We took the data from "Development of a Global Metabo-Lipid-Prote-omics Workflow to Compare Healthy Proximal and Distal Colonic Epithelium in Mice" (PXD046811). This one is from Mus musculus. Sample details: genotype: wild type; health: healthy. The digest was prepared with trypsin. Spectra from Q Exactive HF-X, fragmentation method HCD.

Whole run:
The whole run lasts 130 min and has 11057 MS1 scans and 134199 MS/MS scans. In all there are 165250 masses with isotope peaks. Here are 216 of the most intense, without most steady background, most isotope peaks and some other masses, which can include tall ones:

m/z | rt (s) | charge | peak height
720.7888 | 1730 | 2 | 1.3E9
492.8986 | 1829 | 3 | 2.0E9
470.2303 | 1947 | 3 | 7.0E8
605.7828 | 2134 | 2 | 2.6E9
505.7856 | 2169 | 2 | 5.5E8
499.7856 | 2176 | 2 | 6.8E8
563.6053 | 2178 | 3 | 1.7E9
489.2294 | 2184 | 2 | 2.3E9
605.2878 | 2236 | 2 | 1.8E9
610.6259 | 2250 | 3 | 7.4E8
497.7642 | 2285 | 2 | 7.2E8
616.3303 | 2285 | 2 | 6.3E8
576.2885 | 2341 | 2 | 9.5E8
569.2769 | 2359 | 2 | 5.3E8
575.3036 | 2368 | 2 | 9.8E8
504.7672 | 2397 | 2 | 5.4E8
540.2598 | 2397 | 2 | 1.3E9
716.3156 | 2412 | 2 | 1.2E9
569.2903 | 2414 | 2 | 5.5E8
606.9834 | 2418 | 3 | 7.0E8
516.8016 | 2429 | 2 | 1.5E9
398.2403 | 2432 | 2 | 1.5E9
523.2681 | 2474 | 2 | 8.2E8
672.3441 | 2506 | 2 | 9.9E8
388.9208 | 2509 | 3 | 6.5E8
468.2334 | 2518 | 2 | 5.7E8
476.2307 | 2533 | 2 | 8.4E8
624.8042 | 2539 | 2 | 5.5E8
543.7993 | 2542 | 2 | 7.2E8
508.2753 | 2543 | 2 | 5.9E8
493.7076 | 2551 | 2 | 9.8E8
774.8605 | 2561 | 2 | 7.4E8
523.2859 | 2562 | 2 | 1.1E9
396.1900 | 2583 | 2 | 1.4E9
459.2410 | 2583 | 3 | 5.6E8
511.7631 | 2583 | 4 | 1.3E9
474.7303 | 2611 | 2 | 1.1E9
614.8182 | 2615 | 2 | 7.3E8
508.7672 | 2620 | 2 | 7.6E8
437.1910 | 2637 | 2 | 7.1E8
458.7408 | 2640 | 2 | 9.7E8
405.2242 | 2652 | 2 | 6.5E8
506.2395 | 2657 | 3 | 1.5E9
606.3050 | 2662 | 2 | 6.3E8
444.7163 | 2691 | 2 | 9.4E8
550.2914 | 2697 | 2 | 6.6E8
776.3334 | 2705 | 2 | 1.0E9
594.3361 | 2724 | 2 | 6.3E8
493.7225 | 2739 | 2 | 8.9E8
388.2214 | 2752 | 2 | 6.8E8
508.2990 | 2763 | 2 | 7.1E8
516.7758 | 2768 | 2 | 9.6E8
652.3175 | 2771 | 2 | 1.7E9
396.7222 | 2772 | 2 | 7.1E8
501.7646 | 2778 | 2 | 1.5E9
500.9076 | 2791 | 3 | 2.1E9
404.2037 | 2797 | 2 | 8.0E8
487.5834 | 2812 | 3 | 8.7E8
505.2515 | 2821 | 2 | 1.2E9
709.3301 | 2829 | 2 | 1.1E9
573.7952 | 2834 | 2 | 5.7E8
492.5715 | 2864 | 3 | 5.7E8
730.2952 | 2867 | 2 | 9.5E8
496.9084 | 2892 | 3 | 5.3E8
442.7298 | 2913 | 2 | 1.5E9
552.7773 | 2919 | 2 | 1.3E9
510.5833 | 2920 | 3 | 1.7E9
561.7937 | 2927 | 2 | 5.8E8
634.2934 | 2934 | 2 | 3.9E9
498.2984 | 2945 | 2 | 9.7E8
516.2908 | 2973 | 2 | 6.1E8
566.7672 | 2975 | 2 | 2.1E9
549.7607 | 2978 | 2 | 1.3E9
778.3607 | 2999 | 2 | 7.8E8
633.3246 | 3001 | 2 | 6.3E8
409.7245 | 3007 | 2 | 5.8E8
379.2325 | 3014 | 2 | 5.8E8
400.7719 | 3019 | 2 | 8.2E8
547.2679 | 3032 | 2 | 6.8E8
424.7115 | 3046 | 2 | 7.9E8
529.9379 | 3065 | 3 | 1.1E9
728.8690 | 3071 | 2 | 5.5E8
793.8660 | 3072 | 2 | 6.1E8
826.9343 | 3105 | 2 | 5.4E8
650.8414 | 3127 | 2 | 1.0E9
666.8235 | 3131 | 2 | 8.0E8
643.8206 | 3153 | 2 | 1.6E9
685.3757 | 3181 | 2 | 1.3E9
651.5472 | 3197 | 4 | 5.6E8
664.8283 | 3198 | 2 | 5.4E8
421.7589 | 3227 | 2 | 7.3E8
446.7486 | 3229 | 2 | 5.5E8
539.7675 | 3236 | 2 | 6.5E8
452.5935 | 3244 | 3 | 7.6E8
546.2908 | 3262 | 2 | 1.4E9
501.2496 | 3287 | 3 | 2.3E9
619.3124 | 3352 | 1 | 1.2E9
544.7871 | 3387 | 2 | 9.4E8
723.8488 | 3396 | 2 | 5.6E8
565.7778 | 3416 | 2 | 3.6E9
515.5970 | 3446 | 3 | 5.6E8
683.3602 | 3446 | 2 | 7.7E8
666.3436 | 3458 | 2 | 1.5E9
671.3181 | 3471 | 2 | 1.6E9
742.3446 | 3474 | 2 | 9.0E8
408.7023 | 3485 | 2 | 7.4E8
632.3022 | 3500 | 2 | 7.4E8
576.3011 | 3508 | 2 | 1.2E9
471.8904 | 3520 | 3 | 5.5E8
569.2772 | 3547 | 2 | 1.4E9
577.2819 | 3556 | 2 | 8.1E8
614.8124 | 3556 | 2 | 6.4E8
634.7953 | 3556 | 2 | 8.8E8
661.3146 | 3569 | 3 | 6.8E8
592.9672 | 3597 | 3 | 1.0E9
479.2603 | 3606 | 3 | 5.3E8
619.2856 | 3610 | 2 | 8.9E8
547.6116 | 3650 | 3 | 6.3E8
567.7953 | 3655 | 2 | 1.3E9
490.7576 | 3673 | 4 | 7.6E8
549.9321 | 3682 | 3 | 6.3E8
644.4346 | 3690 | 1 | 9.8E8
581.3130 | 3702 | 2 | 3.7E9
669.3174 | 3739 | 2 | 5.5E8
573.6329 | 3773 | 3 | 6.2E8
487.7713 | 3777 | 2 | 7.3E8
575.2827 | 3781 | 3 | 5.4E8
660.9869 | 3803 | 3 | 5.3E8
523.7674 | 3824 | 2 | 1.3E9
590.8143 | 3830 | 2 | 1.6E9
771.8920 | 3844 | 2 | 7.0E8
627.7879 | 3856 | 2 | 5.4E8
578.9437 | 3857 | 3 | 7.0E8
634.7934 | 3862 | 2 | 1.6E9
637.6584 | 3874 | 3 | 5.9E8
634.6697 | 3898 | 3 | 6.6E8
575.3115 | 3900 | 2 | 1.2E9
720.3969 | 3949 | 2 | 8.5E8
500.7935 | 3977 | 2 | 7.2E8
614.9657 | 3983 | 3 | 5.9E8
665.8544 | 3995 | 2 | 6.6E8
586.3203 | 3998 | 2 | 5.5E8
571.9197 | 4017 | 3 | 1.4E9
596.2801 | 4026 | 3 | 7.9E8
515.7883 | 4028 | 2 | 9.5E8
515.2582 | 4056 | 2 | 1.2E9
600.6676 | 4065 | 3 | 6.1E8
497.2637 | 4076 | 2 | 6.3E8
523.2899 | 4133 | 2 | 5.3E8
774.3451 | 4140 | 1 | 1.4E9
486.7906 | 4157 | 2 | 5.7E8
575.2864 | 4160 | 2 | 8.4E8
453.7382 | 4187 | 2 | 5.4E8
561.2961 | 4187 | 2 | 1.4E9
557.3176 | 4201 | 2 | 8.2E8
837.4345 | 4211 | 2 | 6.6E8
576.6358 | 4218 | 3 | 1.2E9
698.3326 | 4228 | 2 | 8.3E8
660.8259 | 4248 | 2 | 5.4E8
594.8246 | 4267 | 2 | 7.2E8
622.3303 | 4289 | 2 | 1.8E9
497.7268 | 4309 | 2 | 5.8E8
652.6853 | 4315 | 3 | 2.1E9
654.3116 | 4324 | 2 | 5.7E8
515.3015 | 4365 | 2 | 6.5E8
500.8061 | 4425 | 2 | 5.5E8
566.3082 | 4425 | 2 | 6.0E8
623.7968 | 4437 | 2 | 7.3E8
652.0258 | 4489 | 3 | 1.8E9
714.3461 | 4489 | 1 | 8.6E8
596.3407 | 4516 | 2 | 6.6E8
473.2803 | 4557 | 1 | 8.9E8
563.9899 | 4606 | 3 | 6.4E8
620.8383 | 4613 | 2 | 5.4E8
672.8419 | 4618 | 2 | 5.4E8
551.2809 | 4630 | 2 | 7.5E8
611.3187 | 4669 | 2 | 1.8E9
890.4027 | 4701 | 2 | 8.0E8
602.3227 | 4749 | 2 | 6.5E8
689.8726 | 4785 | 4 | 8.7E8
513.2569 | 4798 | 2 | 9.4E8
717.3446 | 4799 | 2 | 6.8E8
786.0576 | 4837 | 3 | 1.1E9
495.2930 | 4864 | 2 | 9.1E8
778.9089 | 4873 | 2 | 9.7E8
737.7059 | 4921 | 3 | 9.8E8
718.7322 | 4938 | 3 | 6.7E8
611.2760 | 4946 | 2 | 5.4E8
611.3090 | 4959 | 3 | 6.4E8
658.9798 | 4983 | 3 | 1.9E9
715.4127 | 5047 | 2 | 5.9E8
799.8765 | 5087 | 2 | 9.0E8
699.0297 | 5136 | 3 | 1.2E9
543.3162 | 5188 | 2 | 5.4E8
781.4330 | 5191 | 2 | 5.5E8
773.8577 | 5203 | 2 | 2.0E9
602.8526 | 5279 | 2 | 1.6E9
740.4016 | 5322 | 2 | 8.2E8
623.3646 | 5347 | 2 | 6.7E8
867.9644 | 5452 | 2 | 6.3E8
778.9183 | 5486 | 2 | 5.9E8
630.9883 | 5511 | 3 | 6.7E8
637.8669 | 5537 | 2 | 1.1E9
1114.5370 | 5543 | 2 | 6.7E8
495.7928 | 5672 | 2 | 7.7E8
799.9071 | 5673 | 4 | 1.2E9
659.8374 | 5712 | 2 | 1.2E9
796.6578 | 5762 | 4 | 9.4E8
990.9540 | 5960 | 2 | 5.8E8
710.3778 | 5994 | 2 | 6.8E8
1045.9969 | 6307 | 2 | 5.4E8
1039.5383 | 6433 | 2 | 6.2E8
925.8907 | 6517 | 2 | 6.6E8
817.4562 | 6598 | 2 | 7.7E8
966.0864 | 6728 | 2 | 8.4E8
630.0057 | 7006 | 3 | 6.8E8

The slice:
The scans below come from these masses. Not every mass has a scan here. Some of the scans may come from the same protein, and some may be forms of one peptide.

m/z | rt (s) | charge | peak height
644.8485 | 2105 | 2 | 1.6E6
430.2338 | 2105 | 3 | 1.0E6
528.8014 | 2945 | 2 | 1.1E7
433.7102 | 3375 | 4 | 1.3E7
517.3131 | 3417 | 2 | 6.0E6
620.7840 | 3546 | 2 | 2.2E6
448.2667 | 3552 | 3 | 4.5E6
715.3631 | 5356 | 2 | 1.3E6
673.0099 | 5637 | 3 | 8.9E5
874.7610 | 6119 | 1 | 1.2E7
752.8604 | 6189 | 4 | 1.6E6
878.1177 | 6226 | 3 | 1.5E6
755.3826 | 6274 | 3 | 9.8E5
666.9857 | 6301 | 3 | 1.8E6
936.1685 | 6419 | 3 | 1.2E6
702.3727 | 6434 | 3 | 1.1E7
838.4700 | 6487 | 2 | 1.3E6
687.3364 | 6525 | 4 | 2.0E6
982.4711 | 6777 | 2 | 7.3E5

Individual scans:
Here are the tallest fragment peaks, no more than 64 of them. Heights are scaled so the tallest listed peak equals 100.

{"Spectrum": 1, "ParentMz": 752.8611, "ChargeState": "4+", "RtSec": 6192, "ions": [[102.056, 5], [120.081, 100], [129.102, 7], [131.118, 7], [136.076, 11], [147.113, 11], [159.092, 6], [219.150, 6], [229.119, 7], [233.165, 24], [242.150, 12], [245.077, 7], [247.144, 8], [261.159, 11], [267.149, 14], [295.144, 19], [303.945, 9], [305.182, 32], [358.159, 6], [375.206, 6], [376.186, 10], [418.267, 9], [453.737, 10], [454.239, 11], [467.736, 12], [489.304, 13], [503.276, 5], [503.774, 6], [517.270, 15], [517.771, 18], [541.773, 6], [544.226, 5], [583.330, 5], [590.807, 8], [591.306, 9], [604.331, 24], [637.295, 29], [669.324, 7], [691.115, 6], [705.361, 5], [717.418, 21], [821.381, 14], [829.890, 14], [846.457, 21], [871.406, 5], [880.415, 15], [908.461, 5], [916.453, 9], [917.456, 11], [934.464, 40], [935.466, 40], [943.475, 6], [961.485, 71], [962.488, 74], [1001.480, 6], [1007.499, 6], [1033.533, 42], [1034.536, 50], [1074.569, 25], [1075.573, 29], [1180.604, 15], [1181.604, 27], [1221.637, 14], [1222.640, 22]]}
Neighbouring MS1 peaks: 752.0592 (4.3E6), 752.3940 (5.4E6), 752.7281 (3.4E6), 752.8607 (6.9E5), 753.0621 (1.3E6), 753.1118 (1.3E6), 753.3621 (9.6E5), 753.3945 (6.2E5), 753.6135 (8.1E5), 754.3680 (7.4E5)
Proposed sequence: FFMPAWNLEITGTYAQTEMGHGTHLR, probability 90%
From: a variant or close relative of Peroxisomal acyl-coenzyme A oxidase 1 (Acox1, Q9R0H0)
Fragment matches: {"imm. E": 102.056, "imm. F": 120.081, "imm. Y": 136.076, "imm. W": 159.092, "a2": 267.149, "b2": 295.144, "y5": 583.330, "y12^2+": 669.324, "y15-17^2+": 821.381, "y15^2+": 829.890, "y16-18^2+": 871.406, "y16^2+": 880.415, "y8": 908.461, "y18^2+": 1001.480}
Further peaks fit a co-eluting peptide: VAEEHAPSIVFIDEIDAIGTK (3+, m/z 752.06): y1 147.113, y3 305.182, y4 418.267, y5 489.304, y6 604.331, b6 637.295, y7 717.418, y8 846.457, b9 934.464, y9 961.485, b10 1033.533, y10 1074.569, b11 1180.604, y11 1221.637

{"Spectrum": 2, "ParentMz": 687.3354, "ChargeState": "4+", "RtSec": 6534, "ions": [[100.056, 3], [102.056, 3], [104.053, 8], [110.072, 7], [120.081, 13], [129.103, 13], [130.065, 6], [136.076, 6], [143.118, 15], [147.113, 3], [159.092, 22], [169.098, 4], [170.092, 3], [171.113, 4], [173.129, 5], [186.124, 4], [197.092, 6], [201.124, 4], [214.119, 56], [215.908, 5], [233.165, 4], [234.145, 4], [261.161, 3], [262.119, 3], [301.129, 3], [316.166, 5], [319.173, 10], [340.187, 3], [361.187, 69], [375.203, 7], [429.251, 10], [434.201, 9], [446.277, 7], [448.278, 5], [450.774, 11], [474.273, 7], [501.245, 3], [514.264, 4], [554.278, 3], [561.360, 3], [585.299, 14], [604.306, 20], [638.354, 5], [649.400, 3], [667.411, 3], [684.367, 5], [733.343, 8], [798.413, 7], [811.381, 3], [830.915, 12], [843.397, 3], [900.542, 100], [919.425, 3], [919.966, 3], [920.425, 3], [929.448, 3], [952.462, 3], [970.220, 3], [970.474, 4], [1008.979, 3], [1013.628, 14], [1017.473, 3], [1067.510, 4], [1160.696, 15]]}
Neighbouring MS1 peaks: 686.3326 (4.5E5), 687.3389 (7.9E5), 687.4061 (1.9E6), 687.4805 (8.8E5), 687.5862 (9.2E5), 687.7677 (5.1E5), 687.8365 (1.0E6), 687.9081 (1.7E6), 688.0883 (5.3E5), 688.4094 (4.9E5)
Proposed sequence: LSWNLVNSFPHHTFFWEGLDGSR, probability 90%
From: Alpha-mannosidase 2C1 (Man2c1, Q91W89)
Fragment matches: {"imm. E": 102.056, "imm. H": 110.072, "imm. F": 120.081, "imm. W": 159.092, "a2": 173.129, "b2": 201.124, "y3": 319.173, "y4": 434.201, "b4": 501.245, "y6": 604.306, "y7": 733.343, "y14^2+": 843.397, "y8": 919.425, "y8 13C": 920.425, "y17^2+": 1017.473}
Further peaks fit a co-eluting peptide: VNFLPEIITLSK (2+, m/z 687.41): y1 147.113, b2 214.119, y2 234.145, b3 361.187, y4 448.278, b4 474.273, y5 561.360, y8 900.542, y9 1013.628, y10 1160.696

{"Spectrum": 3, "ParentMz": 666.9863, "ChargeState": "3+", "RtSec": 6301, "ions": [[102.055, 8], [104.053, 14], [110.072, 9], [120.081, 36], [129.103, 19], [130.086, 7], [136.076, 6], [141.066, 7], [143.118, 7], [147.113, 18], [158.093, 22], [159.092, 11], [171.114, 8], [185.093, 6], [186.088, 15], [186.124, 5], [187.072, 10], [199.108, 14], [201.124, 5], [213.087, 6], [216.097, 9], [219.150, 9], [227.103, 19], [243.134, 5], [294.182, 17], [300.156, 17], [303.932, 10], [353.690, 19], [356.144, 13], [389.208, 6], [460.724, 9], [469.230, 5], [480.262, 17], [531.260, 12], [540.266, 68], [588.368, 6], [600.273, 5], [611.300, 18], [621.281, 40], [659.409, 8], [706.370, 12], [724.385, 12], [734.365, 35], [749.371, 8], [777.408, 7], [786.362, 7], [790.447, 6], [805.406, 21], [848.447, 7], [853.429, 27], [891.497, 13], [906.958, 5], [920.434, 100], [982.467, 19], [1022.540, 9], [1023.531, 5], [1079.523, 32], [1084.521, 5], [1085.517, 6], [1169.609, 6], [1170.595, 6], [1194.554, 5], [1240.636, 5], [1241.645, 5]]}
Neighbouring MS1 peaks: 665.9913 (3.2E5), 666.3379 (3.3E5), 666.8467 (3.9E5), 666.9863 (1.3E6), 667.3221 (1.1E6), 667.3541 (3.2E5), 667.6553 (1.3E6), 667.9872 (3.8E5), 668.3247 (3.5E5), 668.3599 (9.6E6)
Proposed sequence: MREFGIADPEEIMWFK, probability 99%
From: Peroxisomal acyl-coenzyme A oxidase 1 (Acox1, Q9R0H0)
Fragment matches: {"imm. E": 102.055, "imm. M": 104.053, "imm. F": 120.081, "y1-18": 129.103, "y1-17": 130.086, "int(GI-28)": 143.118, "y1": 147.113, "imm. W": 159.092, "int(GI)": 171.114, "int(DP-28)": 185.093, "int(AD)": 187.072, "int(PE-28)": 199.108, "int(DP)": 213.087, "int(PE)": 227.103, "int(EI)": 243.134, "y2": 294.182, "int(IAD)": 300.156, "int(PEE)": 356.144, "int(PEEI)": 469.230, "y3": 480.262, "y8-18^2+": 531.260, "y8^2+": 540.266, "int(PEEIM)": 600.273, "y4": 611.300, "b5": 621.281, "a6": 706.370, "y5": 724.385, "b6": 734.365, "a7": 777.408, "b7": 805.406, "y6": 853.429, "b8": 920.434, "y7": 982.467, "y8": 1079.523, "y9": 1194.554}
Further peaks fit a co-eluting peptide: NATNVEQAFMTMAAEIKK (3+, m/z 666.33): b2 186.088, y5 588.368, y6 659.409, y7 790.447, y8 891.497, y9 1022.540, y10 1169.609, y11 1240.636

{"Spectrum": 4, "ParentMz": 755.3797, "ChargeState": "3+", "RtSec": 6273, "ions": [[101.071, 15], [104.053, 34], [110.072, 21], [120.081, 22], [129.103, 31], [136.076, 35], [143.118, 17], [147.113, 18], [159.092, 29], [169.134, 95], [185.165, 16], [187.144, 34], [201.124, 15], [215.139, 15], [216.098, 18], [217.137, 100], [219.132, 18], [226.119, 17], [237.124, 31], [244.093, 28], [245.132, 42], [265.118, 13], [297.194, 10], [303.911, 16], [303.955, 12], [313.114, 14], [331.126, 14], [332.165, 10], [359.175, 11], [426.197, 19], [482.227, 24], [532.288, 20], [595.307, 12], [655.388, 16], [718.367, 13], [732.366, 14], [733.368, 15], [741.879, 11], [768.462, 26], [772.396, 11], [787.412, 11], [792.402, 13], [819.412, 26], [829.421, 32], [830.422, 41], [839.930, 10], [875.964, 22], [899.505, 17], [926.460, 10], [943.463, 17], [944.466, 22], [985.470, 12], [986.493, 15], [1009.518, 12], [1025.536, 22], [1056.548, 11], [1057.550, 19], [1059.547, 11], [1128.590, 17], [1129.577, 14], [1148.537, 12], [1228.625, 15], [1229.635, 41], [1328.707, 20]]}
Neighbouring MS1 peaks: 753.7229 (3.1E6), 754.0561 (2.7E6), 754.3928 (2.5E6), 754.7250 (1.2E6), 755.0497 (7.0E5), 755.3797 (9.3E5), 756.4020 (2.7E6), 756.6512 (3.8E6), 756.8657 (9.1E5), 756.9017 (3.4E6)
Proposed sequence: KGDILQIMSQDDVTWWQAK with an M+2 precursor, probability 95%
From: MAGUK p55 subfamily member 7 (Mpp7, Q8BVD5)
Fragment matches: {"imm. Q": 101.071, "imm. M": 104.053, "y1-18": 129.103, "y1": 147.113, "imm. W": 159.092, "y2-17": 201.124, "y4": 532.288, "y5": 718.367, "b7": 768.462, "y6": 819.412, "b8": 899.505, "y9": 1148.537}

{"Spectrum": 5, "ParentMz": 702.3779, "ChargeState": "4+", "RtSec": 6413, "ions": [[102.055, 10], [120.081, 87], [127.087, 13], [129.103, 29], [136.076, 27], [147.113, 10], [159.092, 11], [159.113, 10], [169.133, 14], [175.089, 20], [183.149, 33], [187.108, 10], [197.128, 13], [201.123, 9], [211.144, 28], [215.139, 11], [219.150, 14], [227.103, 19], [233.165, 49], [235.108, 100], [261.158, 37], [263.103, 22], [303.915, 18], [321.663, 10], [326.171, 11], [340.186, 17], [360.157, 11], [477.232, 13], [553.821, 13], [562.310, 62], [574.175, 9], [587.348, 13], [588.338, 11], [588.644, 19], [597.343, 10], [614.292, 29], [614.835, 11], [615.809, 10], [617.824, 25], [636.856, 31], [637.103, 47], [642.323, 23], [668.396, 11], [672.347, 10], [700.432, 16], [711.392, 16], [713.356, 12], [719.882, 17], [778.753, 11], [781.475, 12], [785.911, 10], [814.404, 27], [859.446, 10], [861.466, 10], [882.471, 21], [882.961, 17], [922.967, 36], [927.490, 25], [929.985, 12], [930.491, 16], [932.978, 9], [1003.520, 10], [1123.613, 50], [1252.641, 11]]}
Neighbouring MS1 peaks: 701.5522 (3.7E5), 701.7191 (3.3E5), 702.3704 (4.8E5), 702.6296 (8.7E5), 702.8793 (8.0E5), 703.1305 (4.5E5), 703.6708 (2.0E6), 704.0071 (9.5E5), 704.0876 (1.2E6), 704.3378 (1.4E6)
Proposed sequence: DFPLESIKLPEVSVEPVLTVHSENK, probability 99%
From: Pinin (Pnn, O35691)
Fragment matches: {"imm. E": 102.055, "imm. F": 120.081, "y1-18": 129.103, "y1": 147.113, "int(VS-28)": 159.113, "int(PV-28)": 169.133, "int(PL-28)": 183.149, "int(VS)": 187.108, "int(PV)": 197.128, "int(SI)": 201.123, "int(PL)": 211.144, "int(LT)": 215.139, "int(PE)": 227.103, "a2": 235.108, "y2": 261.158, "b2": 263.103, "int(PEV)": 326.171, "int(PLE)": 340.186, "b3": 360.157, "y4": 477.232, "y10^2+": 562.310, "y16^3+": 588.644, "y5": 614.292, "y11-18^2+": 617.824, "y23^4+": 636.856, "y23^4+ 13C": 637.103, "int(PLESIK)": 668.396, "y6": 713.356, "y13^2+": 719.882, "y21^3+": 778.753, "y7": 814.404, "y16^2+": 882.471, "y8": 927.490, "y17-18^2+": 929.985, "b8": 930.491, "y10": 1123.613, "y11": 1252.641}

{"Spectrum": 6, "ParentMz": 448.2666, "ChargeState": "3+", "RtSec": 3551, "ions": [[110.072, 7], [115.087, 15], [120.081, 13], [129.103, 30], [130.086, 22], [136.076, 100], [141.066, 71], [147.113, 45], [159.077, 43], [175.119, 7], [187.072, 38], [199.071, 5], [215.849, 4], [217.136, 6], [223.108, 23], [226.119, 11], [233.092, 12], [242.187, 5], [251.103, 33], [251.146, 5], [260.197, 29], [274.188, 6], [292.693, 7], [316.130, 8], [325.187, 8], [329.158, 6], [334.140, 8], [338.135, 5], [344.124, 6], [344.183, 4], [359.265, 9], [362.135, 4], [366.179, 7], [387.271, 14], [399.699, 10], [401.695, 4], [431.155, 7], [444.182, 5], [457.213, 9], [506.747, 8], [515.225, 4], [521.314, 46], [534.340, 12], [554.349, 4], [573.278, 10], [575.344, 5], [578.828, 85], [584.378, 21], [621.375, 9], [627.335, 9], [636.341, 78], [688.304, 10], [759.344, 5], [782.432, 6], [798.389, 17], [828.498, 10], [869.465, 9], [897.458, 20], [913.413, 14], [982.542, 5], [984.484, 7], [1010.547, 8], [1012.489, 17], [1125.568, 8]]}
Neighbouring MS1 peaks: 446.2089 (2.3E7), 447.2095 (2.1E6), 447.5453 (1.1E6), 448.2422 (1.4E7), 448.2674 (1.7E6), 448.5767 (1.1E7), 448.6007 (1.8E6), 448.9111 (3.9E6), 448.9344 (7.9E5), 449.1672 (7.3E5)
Proposed sequence: LHKLETSFLVR, probability 90%
From: Cadherin-1 (Cdh1, P09803)
Fragment matches: {"imm. H": 110.072, "imm. F": 120.081, "y1": 175.119, "y2": 274.188, "y3": 387.271, "y4": 534.340, "b5": 621.375}
Further peaks fit a co-eluting peptide: ADDGRPFPQVIK (3+, m/z 448.24): y1 147.113, b2 187.072, y2 260.197, y3 359.265, b5 515.225, y5 584.378, b7 759.344, y7 828.498

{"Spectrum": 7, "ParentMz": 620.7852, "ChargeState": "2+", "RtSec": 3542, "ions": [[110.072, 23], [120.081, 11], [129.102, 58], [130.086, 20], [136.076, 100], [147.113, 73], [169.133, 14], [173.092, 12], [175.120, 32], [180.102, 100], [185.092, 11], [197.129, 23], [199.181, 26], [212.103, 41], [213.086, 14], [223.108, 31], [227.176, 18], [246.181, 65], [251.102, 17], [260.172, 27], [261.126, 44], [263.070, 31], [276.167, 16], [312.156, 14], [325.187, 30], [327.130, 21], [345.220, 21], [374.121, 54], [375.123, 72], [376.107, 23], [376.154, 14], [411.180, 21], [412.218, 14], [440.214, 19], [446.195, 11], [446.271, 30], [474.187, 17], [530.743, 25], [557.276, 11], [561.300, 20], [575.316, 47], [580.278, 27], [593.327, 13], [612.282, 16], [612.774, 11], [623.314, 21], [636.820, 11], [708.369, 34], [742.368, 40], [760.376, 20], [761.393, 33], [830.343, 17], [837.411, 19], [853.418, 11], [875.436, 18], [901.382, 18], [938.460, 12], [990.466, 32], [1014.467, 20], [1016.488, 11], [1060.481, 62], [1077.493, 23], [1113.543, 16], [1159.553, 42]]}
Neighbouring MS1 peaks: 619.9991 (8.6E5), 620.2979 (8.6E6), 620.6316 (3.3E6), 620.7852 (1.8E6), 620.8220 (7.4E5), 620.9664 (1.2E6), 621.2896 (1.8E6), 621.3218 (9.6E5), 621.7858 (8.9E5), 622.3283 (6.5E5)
Proposed sequence: YSDNWEAVTR, probability 99%
From: Cation-independent mannose-6-phosphate receptor (Igf2r, Q07113)
Fragment matches: {"imm. Y": 136.076, "y1": 175.120, "a2": 223.108, "b2": 251.102, "y2": 276.167, "y4": 446.271, "y9-17^2+": 530.743, "y5": 575.316, "y6": 761.393, "y7": 875.436, "y8": 990.466, "y9-17": 1060.481, "y9": 1077.493}
Further peaks fit a co-eluting peptide: IM(+15.99)DPNIVGNEHYDVAR (3+, m/z 620.30): b2 261.126, b3 376.154, y5 623.314, y6 760.376, y10 1159.553

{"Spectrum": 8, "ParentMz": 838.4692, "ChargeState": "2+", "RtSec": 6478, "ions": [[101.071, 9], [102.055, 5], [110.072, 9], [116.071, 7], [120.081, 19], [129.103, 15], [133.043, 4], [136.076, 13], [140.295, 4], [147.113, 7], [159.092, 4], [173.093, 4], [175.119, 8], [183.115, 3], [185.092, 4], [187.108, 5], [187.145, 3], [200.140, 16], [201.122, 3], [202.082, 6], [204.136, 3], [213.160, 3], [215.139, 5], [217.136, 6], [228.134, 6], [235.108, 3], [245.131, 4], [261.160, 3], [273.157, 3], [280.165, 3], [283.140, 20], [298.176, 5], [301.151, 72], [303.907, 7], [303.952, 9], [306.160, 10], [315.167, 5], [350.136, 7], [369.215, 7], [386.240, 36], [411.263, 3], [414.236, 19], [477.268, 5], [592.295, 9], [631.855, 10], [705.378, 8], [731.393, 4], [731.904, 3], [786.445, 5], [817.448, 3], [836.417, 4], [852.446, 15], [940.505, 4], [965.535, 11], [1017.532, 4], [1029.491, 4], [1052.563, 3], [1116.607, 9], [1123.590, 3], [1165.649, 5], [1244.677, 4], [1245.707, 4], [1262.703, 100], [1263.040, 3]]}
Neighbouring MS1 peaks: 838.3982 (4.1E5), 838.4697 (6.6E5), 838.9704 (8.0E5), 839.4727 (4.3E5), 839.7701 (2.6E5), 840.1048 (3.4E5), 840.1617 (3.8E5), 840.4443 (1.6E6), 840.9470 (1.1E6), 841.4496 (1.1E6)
Proposed sequence: VSNIPSLIFLDATTGK, probability 99%
From: Nucleoredoxin (Nxn, P97346)
Fragment matches: {"imm. F": 120.081, "y1-18": 129.103, "y1": 147.113, "int(AT)": 173.093, "int(SL-18)": 183.115, "int(PS)": 185.092, "b2": 187.108, "int(NI-28)": 200.140, "int(SL)": 201.122, "int(SN)": 202.082, "y2": 204.136, "int(NI)": 228.134, "int(IF)": 261.160, "a3": 273.157, "int(IPS-18)": 280.165, "b3-18": 283.140, "int(IPS)": 298.176, "b3": 301.151, "int(SNI)": 315.167, "a4": 386.240, "int(IPSL)": 411.263, "b4": 414.236, "y5": 477.268, "y6": 592.295, "y12^2+": 631.855, "y7": 705.378, "y8": 852.446, "y9": 965.535, "y11": 1165.649, "y12": 1262.703}

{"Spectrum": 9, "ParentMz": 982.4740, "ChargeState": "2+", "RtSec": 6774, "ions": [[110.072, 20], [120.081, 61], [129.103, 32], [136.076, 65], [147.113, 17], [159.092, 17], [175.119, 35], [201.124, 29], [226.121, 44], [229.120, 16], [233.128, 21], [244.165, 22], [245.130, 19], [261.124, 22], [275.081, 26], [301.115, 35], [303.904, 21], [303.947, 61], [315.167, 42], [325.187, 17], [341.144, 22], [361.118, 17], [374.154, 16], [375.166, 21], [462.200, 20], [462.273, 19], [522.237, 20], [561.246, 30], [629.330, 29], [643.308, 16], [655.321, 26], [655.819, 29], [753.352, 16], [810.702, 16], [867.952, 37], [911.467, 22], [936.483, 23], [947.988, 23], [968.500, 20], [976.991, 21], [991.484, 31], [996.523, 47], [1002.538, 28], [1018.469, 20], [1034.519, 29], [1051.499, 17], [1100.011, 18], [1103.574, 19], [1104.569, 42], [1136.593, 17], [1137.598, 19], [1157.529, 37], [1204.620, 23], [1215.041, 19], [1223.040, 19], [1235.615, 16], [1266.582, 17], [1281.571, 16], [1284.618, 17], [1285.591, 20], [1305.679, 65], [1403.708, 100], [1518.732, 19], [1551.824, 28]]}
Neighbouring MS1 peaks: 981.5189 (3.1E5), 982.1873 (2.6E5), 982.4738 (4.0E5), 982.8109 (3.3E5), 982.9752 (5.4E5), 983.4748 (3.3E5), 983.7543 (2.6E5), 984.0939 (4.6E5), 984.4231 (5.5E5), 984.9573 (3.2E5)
Proposed sequence: LSNMDPAMLENLLSMER, probability 99%
From: Kinesin-like protein KIF22 (Kif22, Q3V300)
Fragment matches: {"y1": 175.119, "b2": 201.124, "b3": 315.167, "y4": 522.237, "y8": 991.484, "y9": 1104.569, "y10": 1235.615, "y12": 1403.708, "y13": 1518.732}

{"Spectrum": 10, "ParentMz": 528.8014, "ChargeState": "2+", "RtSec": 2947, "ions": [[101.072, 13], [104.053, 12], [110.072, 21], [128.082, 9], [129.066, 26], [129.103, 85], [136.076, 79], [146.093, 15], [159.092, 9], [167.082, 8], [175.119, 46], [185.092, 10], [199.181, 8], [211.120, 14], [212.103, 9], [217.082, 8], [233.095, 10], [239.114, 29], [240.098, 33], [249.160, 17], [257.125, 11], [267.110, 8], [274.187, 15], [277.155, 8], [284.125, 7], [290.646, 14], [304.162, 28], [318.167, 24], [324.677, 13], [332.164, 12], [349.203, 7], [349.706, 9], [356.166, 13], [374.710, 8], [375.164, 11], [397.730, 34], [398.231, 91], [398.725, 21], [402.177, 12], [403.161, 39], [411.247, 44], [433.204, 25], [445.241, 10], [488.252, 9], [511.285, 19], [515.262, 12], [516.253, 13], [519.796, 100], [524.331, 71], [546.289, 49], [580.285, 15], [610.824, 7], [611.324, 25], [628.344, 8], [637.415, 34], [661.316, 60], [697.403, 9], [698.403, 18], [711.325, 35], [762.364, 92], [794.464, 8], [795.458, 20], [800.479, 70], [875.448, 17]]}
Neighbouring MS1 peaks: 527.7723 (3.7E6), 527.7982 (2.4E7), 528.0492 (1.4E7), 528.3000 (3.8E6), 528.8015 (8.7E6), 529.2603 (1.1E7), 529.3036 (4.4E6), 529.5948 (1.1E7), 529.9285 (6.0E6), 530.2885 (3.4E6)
Proposed sequence: QQYILHVR, probability 99%
From: Cadherin-1 (Cdh1, P09803)
Fragment matches: {"a1": 101.072, "imm. H": 110.072, "imm. Y": 136.076, "y1": 175.119, "b2-18": 239.114, "b2-17": 240.098, "int(YI-28)": 249.160, "b2": 257.125, "y2": 274.187, "int(YI)": 277.155, "b3-18": 402.177, "b3-17": 403.161, "y3": 411.247, "b4-18": 515.262, "p-18^2+": 519.796, "y4": 524.331, "b5-18": 628.344, "y5": 637.415, "y6": 800.479}
Further peaks fit a co-eluting peptide: NKHEAMITDLEER (3+, m/z 529.26): y2 304.162, y3 433.204, y4 546.289, b5 580.285, y5 661.316, b6 711.325, y6 762.364, y7 875.448

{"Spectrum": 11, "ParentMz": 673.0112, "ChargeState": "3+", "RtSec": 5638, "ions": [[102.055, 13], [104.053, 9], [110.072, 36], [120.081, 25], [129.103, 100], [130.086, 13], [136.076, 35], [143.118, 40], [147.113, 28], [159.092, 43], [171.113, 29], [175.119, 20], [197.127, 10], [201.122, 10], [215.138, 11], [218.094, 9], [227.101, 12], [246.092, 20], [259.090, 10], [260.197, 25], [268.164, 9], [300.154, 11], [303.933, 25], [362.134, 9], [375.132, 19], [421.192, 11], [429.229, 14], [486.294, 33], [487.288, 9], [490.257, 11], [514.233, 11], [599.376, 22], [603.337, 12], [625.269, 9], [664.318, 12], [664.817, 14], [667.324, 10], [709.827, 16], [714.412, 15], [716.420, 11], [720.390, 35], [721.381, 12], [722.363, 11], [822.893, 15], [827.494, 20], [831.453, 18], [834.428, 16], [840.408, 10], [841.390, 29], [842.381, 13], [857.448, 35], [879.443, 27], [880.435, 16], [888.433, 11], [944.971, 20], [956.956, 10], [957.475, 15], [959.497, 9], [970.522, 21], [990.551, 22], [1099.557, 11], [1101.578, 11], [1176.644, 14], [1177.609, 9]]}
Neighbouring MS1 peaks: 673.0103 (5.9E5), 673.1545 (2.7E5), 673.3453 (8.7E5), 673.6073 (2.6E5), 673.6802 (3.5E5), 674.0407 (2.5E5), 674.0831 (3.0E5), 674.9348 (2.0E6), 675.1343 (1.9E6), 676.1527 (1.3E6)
Proposed sequence: KMISDEHWYLDLPELK, probability 99%
From: M-phase phosphoprotein 6 (Mphosph6, Q9D1Q1)
Fragment matches: {"imm. E": 102.055, "imm. M": 104.053, "imm. H": 110.072, "y1-18": 129.103, "y1-17": 130.086, "imm. Y": 136.076, "y1": 147.113, "imm. W": 159.092, "y2": 260.197, "b7^2+": 421.192, "y4": 486.294, "b8^2+": 514.233, "y5": 599.376, "p-17^3+": 667.324, "b11^2+": 709.827, "y6": 714.412, "y13^2+": 822.893, "y7": 827.494, "b7": 841.390, "y14^2+": 879.443, "y15^2+": 944.971, "y8": 990.551, "y9": 1176.644}

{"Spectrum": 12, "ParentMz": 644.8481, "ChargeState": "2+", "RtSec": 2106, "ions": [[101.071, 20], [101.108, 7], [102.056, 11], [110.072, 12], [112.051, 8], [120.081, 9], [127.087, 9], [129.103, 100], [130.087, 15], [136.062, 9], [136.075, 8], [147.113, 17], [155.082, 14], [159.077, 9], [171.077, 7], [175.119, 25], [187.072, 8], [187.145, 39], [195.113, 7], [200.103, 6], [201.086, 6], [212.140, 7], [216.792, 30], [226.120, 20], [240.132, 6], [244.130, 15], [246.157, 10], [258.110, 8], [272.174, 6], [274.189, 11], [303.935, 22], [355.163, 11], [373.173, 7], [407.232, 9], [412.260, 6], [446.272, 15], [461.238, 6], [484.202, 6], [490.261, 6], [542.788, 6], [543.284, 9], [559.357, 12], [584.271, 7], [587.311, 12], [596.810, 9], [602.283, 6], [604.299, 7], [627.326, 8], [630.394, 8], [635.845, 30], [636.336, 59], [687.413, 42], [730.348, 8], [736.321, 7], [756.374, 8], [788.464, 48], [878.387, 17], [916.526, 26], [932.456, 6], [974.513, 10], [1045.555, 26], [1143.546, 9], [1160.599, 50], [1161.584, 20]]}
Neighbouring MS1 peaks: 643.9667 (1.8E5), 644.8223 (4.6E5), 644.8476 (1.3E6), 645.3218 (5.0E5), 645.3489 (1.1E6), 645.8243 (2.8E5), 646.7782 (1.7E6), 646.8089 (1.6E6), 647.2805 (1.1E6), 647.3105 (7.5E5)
Proposed sequence: KDEQTGAITVAR, probability 99%
From: MAGUK p55 subfamily member 7 (Mpp7, Q8BVD5)
Fragment matches: {"imm. Q": 101.071, "a1": 101.108, "imm. E": 102.056, "int(TG)": 159.077, "y1": 175.119, "b2-18": 226.120, "b2": 244.130, "y2": 246.157, "int(EQ)": 258.110, "b3-18": 355.163, "b3": 373.173, "y4": 446.272, "b4-17": 484.202, "y5": 559.357, "b5-18": 584.271, "b5": 602.283, "y6": 630.394, "p-18^2+": 635.845, "p-17^2+": 636.336, "y7": 687.413, "b7": 730.348, "y8": 788.464, "y9": 916.526, "y10": 1045.555, "y11": 1160.599}

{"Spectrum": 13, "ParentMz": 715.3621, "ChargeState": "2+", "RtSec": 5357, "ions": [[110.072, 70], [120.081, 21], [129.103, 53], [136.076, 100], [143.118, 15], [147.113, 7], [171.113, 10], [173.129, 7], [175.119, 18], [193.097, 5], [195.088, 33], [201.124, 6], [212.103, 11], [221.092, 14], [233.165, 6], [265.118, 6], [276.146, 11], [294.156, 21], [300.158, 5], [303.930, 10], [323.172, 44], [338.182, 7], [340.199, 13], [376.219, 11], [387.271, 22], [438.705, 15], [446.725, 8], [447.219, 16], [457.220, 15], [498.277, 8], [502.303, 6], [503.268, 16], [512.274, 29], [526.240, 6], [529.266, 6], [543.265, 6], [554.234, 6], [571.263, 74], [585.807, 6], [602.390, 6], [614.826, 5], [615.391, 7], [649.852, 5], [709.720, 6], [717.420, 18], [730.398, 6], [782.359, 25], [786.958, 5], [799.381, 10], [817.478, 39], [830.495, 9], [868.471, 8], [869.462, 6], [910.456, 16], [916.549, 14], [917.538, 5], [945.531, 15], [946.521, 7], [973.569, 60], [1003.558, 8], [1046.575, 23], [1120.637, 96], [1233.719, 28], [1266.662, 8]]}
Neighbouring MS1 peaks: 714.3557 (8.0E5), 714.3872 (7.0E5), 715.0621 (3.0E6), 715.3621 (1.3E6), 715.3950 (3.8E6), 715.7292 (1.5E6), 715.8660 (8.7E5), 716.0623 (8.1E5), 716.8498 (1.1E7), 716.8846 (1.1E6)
Proposed sequence: YGYTDIDLLSAAK, probability 99%
From: TGF-beta-activated kinase 1 and MAP3K7-binding protein 1 (Tab1, Q8CF89)
Fragment matches: {"y1-18": 129.103, "imm. Y": 136.076, "y1": 147.113, "a2": 193.097, "y2-17": 201.124, "b2": 221.092, "y4": 376.219, "y6": 602.390, "y7": 717.420, "y8": 830.495, "y9": 945.531, "y10": 1046.575, "y12": 1266.662}
Further peaks fit a co-eluting peptide: HGVYNPNKIFGVTTLDIVR (3+, m/z 715.06): y1 175.119, b2 195.088, b3 294.156, y3 387.271, b4 457.220, y4 502.303, b5 571.263, b7 782.359, y7 817.478, b8 910.456, y8 916.549, y9 973.569, y10 1120.637, y11 1233.719

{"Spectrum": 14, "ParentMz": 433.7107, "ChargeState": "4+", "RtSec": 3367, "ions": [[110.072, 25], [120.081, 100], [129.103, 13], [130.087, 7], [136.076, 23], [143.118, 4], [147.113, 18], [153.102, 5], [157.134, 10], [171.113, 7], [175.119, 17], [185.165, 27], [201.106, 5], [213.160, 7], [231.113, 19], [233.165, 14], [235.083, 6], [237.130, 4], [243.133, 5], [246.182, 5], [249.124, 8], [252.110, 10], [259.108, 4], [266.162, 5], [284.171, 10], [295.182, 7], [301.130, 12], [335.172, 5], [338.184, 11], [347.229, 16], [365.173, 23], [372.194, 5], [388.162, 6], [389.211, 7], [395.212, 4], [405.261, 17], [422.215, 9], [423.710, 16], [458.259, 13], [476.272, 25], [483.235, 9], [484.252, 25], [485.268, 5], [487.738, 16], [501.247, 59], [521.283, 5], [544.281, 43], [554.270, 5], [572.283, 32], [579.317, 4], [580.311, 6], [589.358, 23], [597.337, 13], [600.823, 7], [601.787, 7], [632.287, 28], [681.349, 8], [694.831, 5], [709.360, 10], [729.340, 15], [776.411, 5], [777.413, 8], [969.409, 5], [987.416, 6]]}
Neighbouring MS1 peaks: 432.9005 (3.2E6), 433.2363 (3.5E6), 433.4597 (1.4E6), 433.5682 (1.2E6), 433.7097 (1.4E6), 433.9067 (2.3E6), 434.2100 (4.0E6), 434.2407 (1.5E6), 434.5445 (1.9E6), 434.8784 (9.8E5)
Proposed sequence: unknown
Part of the spectrum fits: YHSLAPMYYR (3+, m/z 434.21): y1 175.119, b2 301.130, y2 338.184, b3 388.162, b4 501.247, b5 572.283, y4 632.287, y5 729.340

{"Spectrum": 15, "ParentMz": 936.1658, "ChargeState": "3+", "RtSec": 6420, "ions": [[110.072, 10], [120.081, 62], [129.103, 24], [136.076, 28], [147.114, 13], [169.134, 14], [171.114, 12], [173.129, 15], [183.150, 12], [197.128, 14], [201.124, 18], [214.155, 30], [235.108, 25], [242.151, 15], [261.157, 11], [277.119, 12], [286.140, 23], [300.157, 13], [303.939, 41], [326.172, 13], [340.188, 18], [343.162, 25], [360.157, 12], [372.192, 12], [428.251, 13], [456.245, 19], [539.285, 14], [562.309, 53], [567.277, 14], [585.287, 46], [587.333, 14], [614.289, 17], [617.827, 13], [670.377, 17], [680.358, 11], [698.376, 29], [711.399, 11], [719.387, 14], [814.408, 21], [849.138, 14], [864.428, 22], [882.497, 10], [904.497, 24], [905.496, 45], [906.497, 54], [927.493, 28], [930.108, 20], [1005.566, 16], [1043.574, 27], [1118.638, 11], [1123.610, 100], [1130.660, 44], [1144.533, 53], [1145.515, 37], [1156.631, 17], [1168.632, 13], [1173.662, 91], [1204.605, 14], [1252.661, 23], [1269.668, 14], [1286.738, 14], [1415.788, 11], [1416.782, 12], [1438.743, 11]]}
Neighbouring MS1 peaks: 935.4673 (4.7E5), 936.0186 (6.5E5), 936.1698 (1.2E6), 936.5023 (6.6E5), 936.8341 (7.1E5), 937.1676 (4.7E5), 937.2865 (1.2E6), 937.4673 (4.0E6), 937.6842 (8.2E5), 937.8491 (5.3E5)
Same neutral mass as scan 5, at another charge and at about the same time. Shared peaks include scan 5's y1, y2, y5, y7, y8, y10, y10^2+ and y11.
Proposed sequence: DFPLESIKLPEVSVEPVLTVHSENK, probability 90%
From: Pinin (Pnn, O35691)
Fragment matches: {"imm. H": 110.072, "imm. F": 120.081, "y1-18": 129.103, "y1": 147.114, "a2": 235.108, "y2": 261.157, "int(PEV)": 326.172, "int(PLE)": 340.188, "b3": 360.157, "y3-18": 372.192, "y10^2+": 562.309, "y5": 614.289, "y11-18^2+": 617.827, "b13-18^2+": 719.387, "y7": 814.408, "y8": 927.493, "b9": 1043.574, "y10": 1123.610, "b21-18^2+": 1156.631, "y11": 1252.661, "b11": 1269.668, "y13": 1438.743}

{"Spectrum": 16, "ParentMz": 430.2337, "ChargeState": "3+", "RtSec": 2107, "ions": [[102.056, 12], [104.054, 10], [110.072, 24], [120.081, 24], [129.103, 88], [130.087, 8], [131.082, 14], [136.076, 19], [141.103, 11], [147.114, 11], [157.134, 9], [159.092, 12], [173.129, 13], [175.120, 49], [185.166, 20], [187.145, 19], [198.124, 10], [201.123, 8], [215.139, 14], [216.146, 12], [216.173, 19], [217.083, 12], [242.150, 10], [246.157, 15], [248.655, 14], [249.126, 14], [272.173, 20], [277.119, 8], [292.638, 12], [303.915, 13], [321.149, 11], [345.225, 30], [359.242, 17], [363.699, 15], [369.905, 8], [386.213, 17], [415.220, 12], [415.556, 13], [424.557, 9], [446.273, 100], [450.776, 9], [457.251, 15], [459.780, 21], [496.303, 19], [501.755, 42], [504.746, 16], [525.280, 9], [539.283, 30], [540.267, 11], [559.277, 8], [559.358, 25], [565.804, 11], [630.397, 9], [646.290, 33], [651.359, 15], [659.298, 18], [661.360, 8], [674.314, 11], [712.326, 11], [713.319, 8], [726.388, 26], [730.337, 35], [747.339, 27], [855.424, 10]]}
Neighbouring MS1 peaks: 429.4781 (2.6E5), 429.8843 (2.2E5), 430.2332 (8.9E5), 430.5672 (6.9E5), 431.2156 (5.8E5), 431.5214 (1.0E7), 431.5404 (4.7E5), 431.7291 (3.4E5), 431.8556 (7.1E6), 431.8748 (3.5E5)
Same neutral mass as scan 12, at another charge and at about the same time. The peaks in common include that scan's b7, y1, y2, y4, y5 and y6.
Proposed sequence: KDEQTGAITVAR, probability 99%
From: MAGUK p55 subfamily member 7 (Mpp7, Q8BVD5)
Fragment matches: {"imm. E": 102.056, "y1": 175.120, "int(GAI)": 242.150, "y2": 246.157, "b5-18^2+": 292.638, "b6-18^2+": 321.149, "y3": 345.225, "p-17^3+": 424.557, "y4": 446.273, "y5": 559.358, "y6": 630.397, "b6": 659.298, "b7-18": 712.326, "b7": 730.337}

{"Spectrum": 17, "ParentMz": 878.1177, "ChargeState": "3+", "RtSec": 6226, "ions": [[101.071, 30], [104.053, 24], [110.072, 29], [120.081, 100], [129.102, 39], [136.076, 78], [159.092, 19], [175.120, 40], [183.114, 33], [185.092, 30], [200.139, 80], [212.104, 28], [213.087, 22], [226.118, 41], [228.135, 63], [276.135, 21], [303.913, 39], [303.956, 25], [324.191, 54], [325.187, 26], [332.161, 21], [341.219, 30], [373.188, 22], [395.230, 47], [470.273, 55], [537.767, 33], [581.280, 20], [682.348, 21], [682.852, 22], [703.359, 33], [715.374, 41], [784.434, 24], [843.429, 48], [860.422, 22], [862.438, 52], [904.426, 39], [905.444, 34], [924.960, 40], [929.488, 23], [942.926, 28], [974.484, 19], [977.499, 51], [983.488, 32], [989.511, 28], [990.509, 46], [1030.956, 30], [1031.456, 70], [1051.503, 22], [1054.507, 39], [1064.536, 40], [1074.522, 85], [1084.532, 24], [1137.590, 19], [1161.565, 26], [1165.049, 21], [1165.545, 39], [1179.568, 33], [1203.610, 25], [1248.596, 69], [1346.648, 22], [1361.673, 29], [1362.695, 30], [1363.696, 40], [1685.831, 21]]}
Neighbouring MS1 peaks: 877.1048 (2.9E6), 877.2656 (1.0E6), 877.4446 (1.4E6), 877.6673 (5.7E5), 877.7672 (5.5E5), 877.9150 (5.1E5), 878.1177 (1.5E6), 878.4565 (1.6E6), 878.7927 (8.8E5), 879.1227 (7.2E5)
Proposed sequence: QVLALC(+57.02)VYPNLLSSPDFPEDAKR, probability 99%
From: Alanine aminotransferase 1 (Gpt, Q8QZR5)
Fragment matches: {"a1": 101.071, "imm. F": 120.081, "imm. Y": 136.076, "y1": 175.120, "int(SP)": 185.092, "a2": 200.139, "int(PN)": 212.104, "int(PD)": 213.087, "b2": 228.135, "b3-17": 324.191, "int(PNL)": 325.187, "b3": 341.219, "int(LC(+57.02)V)": 373.188, "b4-17": 395.230, "y9^2+": 537.767, "y10^2+": 581.280, "y6": 715.374, "b7": 784.434, "y15^2+": 843.429, "y7": 862.438, "y16^2+": 924.960, "b8-18": 929.488, "y17^2+": 974.484, "y18^2+": 1054.507, "y9": 1074.522, "y10": 1161.565, "y11": 1248.596, "y12": 1361.673, "y15": 1685.831}

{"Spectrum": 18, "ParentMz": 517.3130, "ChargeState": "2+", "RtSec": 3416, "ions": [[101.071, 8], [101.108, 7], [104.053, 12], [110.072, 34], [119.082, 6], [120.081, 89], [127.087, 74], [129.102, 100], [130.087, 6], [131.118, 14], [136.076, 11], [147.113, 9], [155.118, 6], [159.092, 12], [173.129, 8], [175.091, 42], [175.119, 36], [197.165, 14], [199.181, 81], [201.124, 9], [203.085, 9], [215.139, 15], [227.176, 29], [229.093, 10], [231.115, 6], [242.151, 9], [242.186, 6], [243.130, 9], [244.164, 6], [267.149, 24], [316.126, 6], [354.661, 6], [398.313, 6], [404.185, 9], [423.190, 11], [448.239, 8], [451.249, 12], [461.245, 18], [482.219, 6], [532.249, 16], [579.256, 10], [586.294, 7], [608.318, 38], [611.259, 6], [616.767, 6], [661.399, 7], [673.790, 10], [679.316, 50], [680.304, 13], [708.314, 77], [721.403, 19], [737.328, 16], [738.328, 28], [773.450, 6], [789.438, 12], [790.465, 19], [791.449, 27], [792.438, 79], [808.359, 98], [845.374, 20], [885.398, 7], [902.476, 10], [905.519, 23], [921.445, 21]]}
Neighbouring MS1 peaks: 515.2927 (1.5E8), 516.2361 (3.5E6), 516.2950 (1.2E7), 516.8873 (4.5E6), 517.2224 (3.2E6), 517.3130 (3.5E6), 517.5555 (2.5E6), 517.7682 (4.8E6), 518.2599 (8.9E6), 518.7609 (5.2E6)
Proposed sequence: KIAIFGATGR, probability 99%
From: Flavin reductase (NADPH) (Blvrb, Q923D2)
Fragment matches: {"a1": 101.108, "imm. F": 120.081, "y1": 175.119, "b2": 242.186, "y5": 461.245, "y6": 608.318, "y7": 721.403, "y8": 792.438, "y9": 905.519}
Further peaks fit a co-eluting peptide: AMNNSWHPEC(+57.02)FR (3+, m/z 516.89): b2 203.085, y3 482.219, y4 611.259, y5 708.314, y6 845.374

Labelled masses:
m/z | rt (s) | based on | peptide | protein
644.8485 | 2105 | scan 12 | KDEQTGAITVAR | Mpp7
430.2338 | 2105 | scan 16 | KDEQTGAITVAR | Mpp7
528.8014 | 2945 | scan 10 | QQYILHVR | Cdh1
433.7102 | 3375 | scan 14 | no label | -
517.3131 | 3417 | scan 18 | KIAIFGATGR | Blvrb
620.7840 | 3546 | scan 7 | YSDNWEAVTR | Igf2r
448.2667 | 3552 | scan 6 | LHKLETSFLVR | Cdh1
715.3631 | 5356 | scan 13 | YGYTDIDLLSAAK | Tab1
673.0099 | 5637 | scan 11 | KMISDEHWYLDLPELK | Mphosph6
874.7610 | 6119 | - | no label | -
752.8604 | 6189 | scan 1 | FFMPAWNLEITGTYAQTEMGHGTHLR | a variant or close relative of Acox1
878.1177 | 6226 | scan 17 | QVLALC(+57.02)VYPNLLSSPDFPEDAKR | Gpt
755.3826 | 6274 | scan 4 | KGDILQIMSQDDVTWWQAK with an M+2 precursor | Mpp7
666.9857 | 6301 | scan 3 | MREFGIADPEEIMWFK | Acox1
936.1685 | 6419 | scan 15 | DFPLESIKLPEVSVEPVLTVHSENK | Pnn
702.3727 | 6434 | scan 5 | DFPLESIKLPEVSVEPVLTVHSENK | Pnn
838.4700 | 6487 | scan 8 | VSNIPSLIFLDATTGK | Nxn
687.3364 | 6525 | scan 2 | LSWNLVNSFPHHTFFWEGLDGSR | Man2c1
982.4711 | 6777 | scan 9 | LSNMDPAMLENLLSMER | Kif22

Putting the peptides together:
- Scans 1 and 3: 2 peptides of Peroxisomal acyl-coenzyme A oxidase 1 (Acox1, Q9R0H0) or of its close relatives.
- Scans 4, 12 and 16: 2 peptides of MAGUK p55 subfamily member 7 (Mpp7, Q8BVD5). These scans cover residues 155-166 and 258-276 of its 576 residues.
- Scans 6 and 10: 2 peptides of Cadherin-1 (Cdh1, P09803). These scans cover residues 93-103 and 450-457 of its 884 residues.